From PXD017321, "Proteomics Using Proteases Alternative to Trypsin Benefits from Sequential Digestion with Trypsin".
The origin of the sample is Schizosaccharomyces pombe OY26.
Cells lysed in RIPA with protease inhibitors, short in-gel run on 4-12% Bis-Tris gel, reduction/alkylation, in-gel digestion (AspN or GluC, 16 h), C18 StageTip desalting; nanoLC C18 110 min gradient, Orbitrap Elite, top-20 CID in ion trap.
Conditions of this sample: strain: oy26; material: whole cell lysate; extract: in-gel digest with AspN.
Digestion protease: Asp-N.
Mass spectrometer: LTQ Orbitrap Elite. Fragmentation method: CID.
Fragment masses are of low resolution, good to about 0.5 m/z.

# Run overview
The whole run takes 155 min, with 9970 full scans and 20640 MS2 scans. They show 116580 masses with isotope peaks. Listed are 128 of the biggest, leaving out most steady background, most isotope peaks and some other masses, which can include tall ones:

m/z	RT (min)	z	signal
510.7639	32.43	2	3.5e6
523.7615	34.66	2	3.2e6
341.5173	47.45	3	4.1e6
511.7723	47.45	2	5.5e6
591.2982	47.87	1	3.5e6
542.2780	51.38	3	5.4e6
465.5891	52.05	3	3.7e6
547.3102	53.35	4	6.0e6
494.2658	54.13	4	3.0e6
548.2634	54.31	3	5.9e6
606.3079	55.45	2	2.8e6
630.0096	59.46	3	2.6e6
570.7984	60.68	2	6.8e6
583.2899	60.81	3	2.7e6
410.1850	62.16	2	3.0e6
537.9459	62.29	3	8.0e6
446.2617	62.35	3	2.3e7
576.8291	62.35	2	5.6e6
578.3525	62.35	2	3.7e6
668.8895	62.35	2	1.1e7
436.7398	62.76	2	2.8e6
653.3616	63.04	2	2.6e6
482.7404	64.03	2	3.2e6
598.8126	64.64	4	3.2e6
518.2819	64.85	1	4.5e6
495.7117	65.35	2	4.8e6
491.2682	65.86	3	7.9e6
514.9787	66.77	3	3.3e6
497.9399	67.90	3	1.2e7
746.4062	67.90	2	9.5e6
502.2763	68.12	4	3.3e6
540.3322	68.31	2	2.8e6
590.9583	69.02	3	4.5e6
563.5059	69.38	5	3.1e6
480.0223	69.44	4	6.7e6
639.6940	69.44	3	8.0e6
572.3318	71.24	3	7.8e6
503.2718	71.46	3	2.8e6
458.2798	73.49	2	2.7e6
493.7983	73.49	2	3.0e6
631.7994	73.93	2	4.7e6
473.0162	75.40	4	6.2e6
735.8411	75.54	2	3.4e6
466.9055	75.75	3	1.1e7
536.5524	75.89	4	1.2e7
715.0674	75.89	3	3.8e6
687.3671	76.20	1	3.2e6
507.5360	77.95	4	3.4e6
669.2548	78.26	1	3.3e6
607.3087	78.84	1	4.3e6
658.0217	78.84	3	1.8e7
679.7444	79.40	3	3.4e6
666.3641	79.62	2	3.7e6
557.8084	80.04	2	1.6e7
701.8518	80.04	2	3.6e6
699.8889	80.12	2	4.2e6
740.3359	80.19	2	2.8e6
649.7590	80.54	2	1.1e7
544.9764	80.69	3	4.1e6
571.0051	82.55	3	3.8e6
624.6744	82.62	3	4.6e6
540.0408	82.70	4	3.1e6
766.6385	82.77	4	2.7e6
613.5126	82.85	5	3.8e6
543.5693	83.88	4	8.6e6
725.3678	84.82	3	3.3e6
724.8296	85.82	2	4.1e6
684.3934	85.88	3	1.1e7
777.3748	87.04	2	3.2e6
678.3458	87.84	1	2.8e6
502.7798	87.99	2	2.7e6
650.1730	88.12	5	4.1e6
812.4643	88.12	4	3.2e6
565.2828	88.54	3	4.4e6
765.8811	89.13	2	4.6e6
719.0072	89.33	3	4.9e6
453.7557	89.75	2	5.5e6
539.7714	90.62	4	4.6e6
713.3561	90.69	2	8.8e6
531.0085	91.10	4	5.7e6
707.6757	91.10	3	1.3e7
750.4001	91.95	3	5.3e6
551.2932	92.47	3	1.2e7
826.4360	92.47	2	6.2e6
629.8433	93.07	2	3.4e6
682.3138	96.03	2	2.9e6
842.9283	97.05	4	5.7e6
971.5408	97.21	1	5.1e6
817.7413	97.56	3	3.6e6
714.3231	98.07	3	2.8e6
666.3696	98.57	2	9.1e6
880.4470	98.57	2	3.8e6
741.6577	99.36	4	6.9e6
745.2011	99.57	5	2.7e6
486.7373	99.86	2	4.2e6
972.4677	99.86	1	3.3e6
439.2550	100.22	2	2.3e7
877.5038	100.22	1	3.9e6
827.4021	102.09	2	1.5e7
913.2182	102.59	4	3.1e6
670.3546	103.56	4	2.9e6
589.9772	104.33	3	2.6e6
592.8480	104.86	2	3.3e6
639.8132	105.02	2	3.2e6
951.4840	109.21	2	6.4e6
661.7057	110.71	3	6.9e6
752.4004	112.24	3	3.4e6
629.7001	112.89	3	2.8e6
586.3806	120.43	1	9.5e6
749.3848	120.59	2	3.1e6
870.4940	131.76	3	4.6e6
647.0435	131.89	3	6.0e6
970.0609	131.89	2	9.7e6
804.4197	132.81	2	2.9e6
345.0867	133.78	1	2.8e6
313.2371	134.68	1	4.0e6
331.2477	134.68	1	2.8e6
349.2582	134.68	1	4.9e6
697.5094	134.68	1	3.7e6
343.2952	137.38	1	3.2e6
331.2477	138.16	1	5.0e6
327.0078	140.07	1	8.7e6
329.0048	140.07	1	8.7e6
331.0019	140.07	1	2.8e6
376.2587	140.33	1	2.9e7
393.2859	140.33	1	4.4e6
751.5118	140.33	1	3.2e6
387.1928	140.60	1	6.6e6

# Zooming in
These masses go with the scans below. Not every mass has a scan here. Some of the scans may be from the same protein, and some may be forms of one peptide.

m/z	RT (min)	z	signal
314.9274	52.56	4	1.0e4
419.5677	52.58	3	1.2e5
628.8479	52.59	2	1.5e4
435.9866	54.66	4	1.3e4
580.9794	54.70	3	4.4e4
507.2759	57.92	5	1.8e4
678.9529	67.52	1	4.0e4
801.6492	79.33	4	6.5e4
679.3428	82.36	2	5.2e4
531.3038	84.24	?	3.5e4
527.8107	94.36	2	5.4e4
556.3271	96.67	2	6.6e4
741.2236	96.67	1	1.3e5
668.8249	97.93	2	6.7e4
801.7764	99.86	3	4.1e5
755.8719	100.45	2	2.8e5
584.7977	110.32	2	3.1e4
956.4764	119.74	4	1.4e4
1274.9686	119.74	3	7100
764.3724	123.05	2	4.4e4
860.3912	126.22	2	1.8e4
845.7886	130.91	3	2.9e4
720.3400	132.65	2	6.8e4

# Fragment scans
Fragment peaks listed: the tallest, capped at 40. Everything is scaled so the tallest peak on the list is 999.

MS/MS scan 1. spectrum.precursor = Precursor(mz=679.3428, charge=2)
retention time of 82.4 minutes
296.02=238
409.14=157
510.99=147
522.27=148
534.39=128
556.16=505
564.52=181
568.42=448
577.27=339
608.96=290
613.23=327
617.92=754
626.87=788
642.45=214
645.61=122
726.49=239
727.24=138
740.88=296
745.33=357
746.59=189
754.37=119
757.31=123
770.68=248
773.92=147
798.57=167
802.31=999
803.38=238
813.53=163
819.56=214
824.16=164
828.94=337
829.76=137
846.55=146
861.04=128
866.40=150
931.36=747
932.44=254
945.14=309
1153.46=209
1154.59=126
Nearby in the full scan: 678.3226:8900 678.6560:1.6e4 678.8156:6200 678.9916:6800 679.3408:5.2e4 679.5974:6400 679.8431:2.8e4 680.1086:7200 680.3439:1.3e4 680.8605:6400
Fragment ions: y_6 (745.33); y_7 (802.31); y_8 (931.36); b_5 (556.16); b_6 (613.23); b_8 (866.40); b_10 (1153.46); b_10++ (577.27); b_11++ (626.87); b_3-H2O (296.02); b_4-H2O (409.14); y_7 M+1 (803.38); y_8 M+1 (932.44); b_10 M+1 (1154.59)
Possible sequences:
* DPTLEGPRWTVS (0.99)
Protein: SNF1-like protein kinase ssp2 (ssp2, O74536)

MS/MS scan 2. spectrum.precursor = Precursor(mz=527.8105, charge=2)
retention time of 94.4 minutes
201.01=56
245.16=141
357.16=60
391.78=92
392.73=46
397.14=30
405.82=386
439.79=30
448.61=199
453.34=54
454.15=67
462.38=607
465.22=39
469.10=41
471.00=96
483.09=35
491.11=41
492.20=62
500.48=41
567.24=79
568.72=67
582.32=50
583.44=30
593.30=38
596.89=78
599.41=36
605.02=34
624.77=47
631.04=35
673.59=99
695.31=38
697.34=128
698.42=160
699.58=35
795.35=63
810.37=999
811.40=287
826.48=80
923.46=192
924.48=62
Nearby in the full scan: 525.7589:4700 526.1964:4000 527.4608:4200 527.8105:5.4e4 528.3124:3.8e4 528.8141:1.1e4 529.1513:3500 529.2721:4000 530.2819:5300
Fragment ions: y_2 (245.16); y_6 (698.42); y_7 (826.48); b_3 (357.16); b_4 (454.15); b_6 (697.34); b_7 (810.37); b_7++ (405.82); b_8 (923.46); b_8++ (462.38); a_2 (201.01); y_6 M+1 (699.58); b_7 M+1 (811.40); b_8 M+1 (924.48)
Possible sequences:
* DLKPENLLL (0.75)
* DLKPENILL (0.15)
Protein: SNF1-like protein kinase ssp2 (ssp2, O74536) (or a close relative)

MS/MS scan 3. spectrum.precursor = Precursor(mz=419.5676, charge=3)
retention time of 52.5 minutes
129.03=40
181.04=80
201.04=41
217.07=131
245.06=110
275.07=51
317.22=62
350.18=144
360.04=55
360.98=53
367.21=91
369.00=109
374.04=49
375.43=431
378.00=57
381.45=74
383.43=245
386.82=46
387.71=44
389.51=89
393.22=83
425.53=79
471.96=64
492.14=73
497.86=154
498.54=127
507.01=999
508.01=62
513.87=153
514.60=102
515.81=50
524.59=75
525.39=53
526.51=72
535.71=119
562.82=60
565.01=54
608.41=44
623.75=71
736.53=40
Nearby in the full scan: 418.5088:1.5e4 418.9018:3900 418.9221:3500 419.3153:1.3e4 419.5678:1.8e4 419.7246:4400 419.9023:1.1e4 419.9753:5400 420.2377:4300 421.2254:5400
Fragment ions: y_3 (367.21); y_5 (608.41); y_6 (736.53); y_6++ (369.00); y_7++ (425.53); y_8++ (507.01); b_2 (245.06); y_3-NH3 (350.18); y_9-H2O+++ (375.43); a_2 (217.07)
Possible sequences:
* DEYLKLKGYK (0.99)
Protein: Probable NADH-ubiquinone oxidoreductase C3A11.07, mitochondrial (SPAC3A11.07, O14121)

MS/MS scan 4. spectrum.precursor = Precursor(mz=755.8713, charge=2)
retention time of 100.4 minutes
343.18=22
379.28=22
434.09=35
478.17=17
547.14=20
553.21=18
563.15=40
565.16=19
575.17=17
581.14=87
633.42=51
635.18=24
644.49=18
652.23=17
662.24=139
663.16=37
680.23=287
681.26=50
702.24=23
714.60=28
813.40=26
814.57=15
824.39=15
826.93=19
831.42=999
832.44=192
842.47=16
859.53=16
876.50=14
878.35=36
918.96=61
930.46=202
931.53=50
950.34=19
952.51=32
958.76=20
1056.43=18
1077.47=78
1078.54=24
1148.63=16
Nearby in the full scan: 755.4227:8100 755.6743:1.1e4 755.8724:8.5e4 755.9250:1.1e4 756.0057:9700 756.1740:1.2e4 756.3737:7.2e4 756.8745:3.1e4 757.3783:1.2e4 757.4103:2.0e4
Fragment ions: y_5 (633.42); y_7 (831.42); y_8 (930.46); y_9 (1077.47); b_4 (434.09); b_5 (581.14); b_6 (680.23); b_8 (878.35); y_7-H2O (813.40); b_5-H2O (563.15); b_6-H2O (662.24); b_6-H2O M+1 (663.16); b_6 M+1 (681.26); y_7-H2O M+1 (814.57); y_7 M+1 (832.44); y_8 M+1 (931.53); y_9 M+1 (1078.54)
Possible sequences:
* DSC[Carbamidomethyl]AFVPTPFTIR (0.90)
Protein: Eukaryotic translation initiation factor 3 subunit F (eif3f, O43060)

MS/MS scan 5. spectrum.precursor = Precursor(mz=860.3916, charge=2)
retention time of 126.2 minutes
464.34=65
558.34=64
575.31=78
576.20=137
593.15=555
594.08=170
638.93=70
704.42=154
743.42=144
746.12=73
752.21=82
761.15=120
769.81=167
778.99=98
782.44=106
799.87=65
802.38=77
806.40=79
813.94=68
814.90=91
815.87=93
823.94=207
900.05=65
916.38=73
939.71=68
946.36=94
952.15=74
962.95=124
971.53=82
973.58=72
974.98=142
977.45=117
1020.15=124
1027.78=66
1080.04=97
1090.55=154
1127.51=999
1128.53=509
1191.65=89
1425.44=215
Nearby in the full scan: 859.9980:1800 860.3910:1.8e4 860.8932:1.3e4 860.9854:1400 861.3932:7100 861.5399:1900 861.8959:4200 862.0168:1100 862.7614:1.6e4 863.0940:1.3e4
Fragment ions: y_6 (743.42); y_8 (973.58); y_10 (1127.51); b_4 (464.34); b_5 (593.15); b_9 (977.45); b_10 (1090.55); b_11 (1191.65); b_13 (1425.44); b_5-H2O (575.31); b_5-NH3 (576.20); b_5 M+1 (594.08); y_10 M+1 (1128.53)
Possible sequences:
* DSFNEPGTEITSFLY (0.99)
Protein: Vacuolar protein sorting/targeting protein 10 (vps10, O42930)

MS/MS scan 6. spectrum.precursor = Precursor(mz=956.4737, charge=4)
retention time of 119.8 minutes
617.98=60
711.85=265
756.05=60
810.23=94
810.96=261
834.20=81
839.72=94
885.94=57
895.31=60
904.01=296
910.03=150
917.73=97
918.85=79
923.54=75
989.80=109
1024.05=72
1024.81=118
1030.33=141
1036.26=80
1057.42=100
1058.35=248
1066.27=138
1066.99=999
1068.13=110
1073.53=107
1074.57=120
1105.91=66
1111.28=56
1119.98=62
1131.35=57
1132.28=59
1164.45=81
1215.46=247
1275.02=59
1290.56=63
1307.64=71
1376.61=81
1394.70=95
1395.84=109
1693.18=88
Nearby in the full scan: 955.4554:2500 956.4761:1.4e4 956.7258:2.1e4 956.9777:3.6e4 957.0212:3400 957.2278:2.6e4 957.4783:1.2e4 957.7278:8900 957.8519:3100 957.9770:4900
Fragment ions: y_18++ (989.80); y_20++ (1066.99); y_21++ (1131.35); y_23++ (1215.46); y_24+++ (839.72); y_26+++ (917.73); y_29+++ (1036.26); y_31+++ (1111.28); b_10 (1073.53); b_12 (1307.64); b_13 (1394.70); b_18++ (923.54); b_21++ (1058.35); b_25++ (1275.02); b_12-NH3 (1290.56); b_13-H2O (1376.61)
Possible sequences:
* DAFSALIQNLYASPAEPGTAPLGTYPHPC[Carbamidomethyl]VHLTVNT (0.90)
Protein: Eukaryotic translation initiation factor 3 subunit F (eif3f, O43060)

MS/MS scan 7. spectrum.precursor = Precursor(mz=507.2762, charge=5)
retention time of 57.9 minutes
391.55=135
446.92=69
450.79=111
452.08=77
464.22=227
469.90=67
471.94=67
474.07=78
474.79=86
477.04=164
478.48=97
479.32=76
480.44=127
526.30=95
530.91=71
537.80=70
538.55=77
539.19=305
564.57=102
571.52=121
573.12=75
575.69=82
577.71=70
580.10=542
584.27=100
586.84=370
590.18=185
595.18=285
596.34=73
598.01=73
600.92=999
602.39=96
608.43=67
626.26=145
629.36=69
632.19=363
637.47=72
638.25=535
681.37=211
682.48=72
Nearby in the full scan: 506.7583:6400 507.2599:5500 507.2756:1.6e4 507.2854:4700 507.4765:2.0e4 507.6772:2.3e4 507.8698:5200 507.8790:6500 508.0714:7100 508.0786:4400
Fragment ions: y_15+++ (600.92); b_10++ (632.19); b_5-H2O (602.39); b_11++ or y_17+++ (681.37)
Possible sequences:
* DTFQKIPYRLVPGNKC[Carbamidomethyl]TPNKR (0.75)
Protein: Vacuolar protein sorting/targeting protein 10 (vps10, O42930), if the peptide is right

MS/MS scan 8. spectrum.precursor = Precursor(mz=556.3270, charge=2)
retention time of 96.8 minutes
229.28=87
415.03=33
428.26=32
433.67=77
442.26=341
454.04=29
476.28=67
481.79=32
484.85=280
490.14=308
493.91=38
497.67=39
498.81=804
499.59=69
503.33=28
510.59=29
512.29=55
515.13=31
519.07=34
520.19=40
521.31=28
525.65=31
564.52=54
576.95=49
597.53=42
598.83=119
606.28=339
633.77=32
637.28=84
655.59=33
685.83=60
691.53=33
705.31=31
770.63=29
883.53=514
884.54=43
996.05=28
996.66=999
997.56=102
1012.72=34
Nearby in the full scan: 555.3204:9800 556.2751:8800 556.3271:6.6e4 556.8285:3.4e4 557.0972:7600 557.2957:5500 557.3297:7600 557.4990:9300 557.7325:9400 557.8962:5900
Fragment ions: y_2 (229.28); y_5 (512.29); b_8 (883.53); b_8++ (442.26); b_9 (996.66); b_9++ (498.81); b_8 M+1 (884.54); b_9 M+1 (997.56)
Possible sequences:
* LSRDQLLGLP (0.80)

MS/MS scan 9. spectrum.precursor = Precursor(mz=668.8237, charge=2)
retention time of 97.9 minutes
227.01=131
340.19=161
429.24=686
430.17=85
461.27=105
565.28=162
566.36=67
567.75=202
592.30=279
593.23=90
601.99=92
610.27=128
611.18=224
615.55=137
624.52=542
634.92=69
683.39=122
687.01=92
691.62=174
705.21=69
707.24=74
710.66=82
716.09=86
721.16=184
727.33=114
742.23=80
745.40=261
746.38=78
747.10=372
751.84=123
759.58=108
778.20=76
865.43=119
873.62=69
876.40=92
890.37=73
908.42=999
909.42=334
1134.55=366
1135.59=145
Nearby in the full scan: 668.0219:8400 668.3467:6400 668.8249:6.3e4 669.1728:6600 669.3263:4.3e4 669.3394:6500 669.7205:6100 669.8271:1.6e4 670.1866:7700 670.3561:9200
Fragment ions: y_4 (429.24); y_5 (592.30); y_7 (865.43); b_6 (745.40); b_7 (908.42); b_9 (1134.55); b_9++ (567.75); b_10++ (624.52); b_6-H2O (727.33); b_7-H2O (890.37); y_4 M+1 (430.17); y_5 M+1 (593.23); b_6 M+1 (746.38); b_7 M+1 (909.42); b_9 M+1 (1135.59)
Possible sequences:
* DDLKSWYPELA (0.99)
Protein: Probable NADH-ubiquinone oxidoreductase C3A11.07, mitochondrial (SPAC3A11.07, O14121)

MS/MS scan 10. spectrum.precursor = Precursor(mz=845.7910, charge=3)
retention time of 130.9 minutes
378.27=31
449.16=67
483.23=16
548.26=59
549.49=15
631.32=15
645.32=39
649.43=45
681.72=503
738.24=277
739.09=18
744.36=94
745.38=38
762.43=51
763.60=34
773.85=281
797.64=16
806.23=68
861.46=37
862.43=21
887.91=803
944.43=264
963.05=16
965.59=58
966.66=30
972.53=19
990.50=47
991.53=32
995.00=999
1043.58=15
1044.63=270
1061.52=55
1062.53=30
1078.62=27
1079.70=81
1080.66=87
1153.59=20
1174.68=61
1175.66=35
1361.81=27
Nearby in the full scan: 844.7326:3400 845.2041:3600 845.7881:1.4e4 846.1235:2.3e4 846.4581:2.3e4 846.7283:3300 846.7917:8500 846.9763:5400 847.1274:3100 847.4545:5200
Fragment ions: y_8 (965.59); y_9 (1078.62); y_12 (1361.81); y_12++ (681.72); y_13++ (738.24); y_14++ (773.85); y_16++ (887.91); y_17++ (944.43); y_18++ (995.00); y_20++ (1079.70); b_3 (378.27); b_4 (449.16); b_5 (548.26); b_6 (649.43); b_7 (762.43); b_8 (861.46); b_9 (990.50); b_10 (1061.52); b_11 (1174.68); b_7-H2O (744.36); b_7-H2O M+1 (745.38); b_8 M+1 (862.43); y_8 M+1 (966.66); b_9 M+1 (991.53); b_10 M+1 (1062.53); b_11 M+1 (1175.66)
Possible sequences:
* DDFAVTLVEALPSVLPM[Oxidation]FSAKLR (0.99)
Protein: Probable NADH-ubiquinone oxidoreductase C3A11.07, mitochondrial (SPAC3A11.07, O14121)

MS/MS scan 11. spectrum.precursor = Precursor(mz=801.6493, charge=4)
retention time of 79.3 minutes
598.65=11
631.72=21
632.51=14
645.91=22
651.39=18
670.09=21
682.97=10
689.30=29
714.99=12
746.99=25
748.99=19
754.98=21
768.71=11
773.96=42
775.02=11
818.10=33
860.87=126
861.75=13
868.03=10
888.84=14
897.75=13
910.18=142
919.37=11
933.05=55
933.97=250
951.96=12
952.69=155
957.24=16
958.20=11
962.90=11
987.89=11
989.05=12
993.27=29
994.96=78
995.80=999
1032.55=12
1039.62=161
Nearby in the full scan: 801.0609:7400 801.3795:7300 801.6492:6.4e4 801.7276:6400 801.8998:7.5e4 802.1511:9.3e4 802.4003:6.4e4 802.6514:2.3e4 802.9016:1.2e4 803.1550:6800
Fragment ions: b_24+++ (860.87)
Possible sequences:
* DLPAETRRRYVHTVVVGGGPTGMEFAGEMA (0.75)
Protein: Probable NADH-ubiquinone oxidoreductase C3A11.07, mitochondrial (SPAC3A11.07, O14121), if the peptide is right

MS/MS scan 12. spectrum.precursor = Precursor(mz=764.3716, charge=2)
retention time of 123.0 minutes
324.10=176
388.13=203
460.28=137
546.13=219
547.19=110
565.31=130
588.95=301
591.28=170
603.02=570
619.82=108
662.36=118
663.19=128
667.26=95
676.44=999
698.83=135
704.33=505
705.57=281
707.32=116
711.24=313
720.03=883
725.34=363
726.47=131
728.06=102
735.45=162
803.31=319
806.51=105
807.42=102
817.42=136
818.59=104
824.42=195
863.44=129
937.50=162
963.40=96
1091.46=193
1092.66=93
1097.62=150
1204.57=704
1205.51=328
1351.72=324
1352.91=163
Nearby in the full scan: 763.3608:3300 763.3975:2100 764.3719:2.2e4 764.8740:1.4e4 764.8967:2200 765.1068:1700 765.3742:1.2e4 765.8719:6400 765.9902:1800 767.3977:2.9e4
Fragment ions: y_3 (324.10); y_5 (565.31); y_6 (725.34); y_7 (824.42); y_8 (937.50); b_5 (591.28); b_6 (704.33); b_7 (803.31); b_8 (963.40); b_9 (1091.46); b_10 (1204.57); b_10++ (603.02); b_11 (1351.72); b_11++ (676.44); b_12++ (720.03); b_4 or y_8-H2O++ (460.28); y_6-H2O or y_12++ (707.32); y_6 M+1 (726.47); b_9 M+1 (1092.66); b_10 M+1 (1205.51); b_11 M+1 (1352.91)
Possible sequences:
* DLC[Carbamidomethyl]AMLVC[Carbamidomethyl]KLFSA (0.99)
Protein: SNF1-like protein kinase ssp2 (ssp2, O74536)

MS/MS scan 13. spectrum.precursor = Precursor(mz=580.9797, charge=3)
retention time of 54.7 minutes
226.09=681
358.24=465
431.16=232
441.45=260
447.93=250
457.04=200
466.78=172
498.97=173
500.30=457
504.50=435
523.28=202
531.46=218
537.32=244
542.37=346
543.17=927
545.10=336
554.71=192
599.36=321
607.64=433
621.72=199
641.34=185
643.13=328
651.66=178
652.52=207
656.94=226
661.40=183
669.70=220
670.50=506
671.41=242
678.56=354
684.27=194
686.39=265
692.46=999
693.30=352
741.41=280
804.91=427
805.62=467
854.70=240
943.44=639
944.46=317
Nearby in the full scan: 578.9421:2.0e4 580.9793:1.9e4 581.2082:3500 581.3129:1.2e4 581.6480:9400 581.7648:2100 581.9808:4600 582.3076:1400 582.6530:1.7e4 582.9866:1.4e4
Fragment ions: y_3 (358.24); y_5 (500.30); y_6 (599.36); y_7 (670.50); y_15+++ (504.50); b_4 (431.16); b_6 (686.39); b_9 (943.44); b_12++ (621.72); b_13++ (656.94); b_14++ (692.46); b_16++ (804.91); y_7 M+1 (671.41); b_9 M+1 (944.46)
Possible sequences:
* DDEAVRSGLKAVAAPKN (0.99)
Protein: Eukaryotic translation initiation factor 3 subunit F (eif3f, O43060)

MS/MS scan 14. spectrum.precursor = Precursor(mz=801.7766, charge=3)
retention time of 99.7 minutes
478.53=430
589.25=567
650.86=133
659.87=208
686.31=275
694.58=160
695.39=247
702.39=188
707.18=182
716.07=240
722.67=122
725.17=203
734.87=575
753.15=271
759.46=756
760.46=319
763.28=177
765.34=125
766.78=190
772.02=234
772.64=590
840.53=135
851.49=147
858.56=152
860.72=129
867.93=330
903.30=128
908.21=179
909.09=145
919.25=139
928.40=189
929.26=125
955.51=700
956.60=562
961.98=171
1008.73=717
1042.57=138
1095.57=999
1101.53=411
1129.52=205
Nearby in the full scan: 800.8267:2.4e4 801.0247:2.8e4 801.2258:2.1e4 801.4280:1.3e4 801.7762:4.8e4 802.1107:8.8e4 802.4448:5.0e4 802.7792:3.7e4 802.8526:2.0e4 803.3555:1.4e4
Fragment ions: y_5 (589.25); y_6 (702.39); y_7 (759.46); y_8 (858.56); y_9 (955.51); y_9++ (478.53); y_10 (1042.57); y_11 (1129.52); y_16++ (867.93); y_17++ (903.30); y_21++ (1095.57); b_14++ (725.17); b_17++ (851.49); b_18++ (908.21); b_21++ (1101.53); b_8-H2O (765.34); b_14-H2O++ (716.07); y_7 M+1 (760.46)
Possible sequences:
* DVSSPLAIKTYVSSPVGITERLA (0.99)
Protein: Eukaryotic translation initiation factor 3 subunit F (eif3f, O43060)

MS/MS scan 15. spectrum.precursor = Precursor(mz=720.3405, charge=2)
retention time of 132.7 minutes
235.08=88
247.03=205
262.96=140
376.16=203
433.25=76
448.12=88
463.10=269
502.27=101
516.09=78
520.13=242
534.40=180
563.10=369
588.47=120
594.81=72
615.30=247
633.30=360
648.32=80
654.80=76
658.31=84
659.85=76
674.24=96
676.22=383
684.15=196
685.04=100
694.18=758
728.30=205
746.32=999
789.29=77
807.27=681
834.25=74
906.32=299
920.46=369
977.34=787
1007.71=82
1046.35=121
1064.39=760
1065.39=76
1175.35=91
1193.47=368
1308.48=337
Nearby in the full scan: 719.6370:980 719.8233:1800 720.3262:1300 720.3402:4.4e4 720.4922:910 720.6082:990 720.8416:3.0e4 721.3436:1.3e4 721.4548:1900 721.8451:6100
Fragment ions: y_2 (247.03); y_4 (463.10); y_6 (694.18); y_7 (807.27); y_8 (920.46); y_10 (1064.39); b_2 (262.96); b_4 (433.25); b_5 (520.13); b_6 (633.30); b_7 (746.32); b_8 (906.32); b_9 (977.34); b_11 (1193.47); b_12 (1308.48); y_5-H2O (516.09); y_7-H2O (789.29); b_5-H2O (502.27); b_6-H2O (615.30); b_7-H2O (728.30); a_2 (235.08); y_3 or b_3 (376.16); y_10-H2O or b_10-H2O (1046.35); y_10 M+1 (1065.39)
Possible sequences:
* DFIGSLLC[Carbamidomethyl]ASEDL (0.99)
Protein: Vacuolar protein sorting/targeting protein 10 (vps10, O42930)

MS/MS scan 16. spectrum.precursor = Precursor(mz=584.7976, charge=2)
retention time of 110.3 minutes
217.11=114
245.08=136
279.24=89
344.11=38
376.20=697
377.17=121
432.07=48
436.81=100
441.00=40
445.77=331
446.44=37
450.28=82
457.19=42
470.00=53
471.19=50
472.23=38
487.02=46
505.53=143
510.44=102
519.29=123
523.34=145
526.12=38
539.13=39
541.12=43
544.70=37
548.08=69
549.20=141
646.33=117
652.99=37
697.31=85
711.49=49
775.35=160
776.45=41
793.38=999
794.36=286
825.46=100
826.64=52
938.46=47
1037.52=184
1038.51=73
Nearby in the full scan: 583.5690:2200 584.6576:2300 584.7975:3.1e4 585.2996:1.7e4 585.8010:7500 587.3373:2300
Fragment ions: y_2 (279.24); y_3 (376.20); y_4 (523.34); y_6 (697.31); y_7 (825.46); y_8 (938.46); y_8++ (470.00); b_3 (344.11); b_4 (472.23); b_6 (646.33); b_7 (793.38); b_8++ (445.77); b_9 (1037.52); b_9++ (519.29); b_7-H2O (775.35); y_3 M+1 (377.17); b_7 M+1 (794.36); y_7 M+1 (826.64); b_9 M+1 (1038.51)
Possible sequences:
* DDLKSSFPFL (0.99)
Protein: SNF1-like protein kinase ssp2 (ssp2, O74536)

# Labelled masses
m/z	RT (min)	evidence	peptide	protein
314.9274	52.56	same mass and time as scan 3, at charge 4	DEYLKLKGYK	SPAC3A11.07
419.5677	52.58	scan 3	DEYLKLKGYK	SPAC3A11.07
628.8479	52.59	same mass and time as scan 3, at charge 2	DEYLKLKGYK	SPAC3A11.07
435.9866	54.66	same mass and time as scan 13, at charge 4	DDEAVRSGLKAVAAPKN	eif3f
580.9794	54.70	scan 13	DDEAVRSGLKAVAAPKN	eif3f
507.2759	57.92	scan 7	DTFQKIPYRLVPGNKC[Carbamidomethyl]TPNKR (uncertain)	vps10, if the peptide is right
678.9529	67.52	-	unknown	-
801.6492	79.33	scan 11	DLPAETRRRYVHTVVVGGGPTGMEFAGEMA (uncertain)	SPAC3A11.07, if the peptide is right
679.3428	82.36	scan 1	DPTLEGPRWTVS	ssp2
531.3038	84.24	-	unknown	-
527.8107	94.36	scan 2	DLKPENLLL (I or L uncertain)	ssp2 (or a close relative)
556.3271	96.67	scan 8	LSRDQLLGLP (uncertain)	-
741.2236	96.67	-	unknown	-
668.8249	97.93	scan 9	DDLKSWYPELA	SPAC3A11.07
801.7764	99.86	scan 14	DVSSPLAIKTYVSSPVGITERLA	eif3f
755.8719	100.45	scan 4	DSC[Carbamidomethyl]AFVPTPFTIR	eif3f
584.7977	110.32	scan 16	DDLKSSFPFL	ssp2
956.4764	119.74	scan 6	DAFSALIQNLYASPAEPGTAPLGTYPHPC[Carbamidomethyl]VHLTVNT	eif3f
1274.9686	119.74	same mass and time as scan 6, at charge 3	DAFSALIQNLYASPAEPGTAPLGTYPHPC[Carbamidomethyl]VHLTVNT	eif3f
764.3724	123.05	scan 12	DLC[Carbamidomethyl]AMLVC[Carbamidomethyl]KLFSA	ssp2
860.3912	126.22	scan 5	DSFNEPGTEITSFLY	vps10
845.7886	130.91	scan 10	DDFAVTLVEALPSVLPM[Oxidation]FSAKLR	SPAC3A11.07
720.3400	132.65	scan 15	DFIGSLLC[Carbamidomethyl]ASEDL	vps10

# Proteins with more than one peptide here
- Scans 1, 2, 12 and 16: 4 peptides of SNF1-like protein kinase ssp2 (ssp2, O74536). These scans cover residues 156-164, 388-399 and 554-576 of its 576 residues. 1 of the peptides could also come from a close relative.
- Scans 3, 9 and 10: 3 peptides of Probable NADH-ubiquinone oxidoreductase C3A11.07, mitochondrial (SPAC3A11.07, O14121). These scans cover residues 279-312 and 392-401 of its 551 residues. Scan 11 may belong here too.
- Scans 4, 6, 13 and 14: 4 peptides of Eukaryotic translation initiation factor 3 subunit F (eif3f, O43060). These scans cover residues 113-201 of its 302 residues.
- Scans 5 and 15: 2 peptides of Vacuolar protein sorting/targeting protein 10 (vps10, O42930). These scans cover residues 646-658 and 691-705 of its 1466 residues. Scan 7 may belong here too.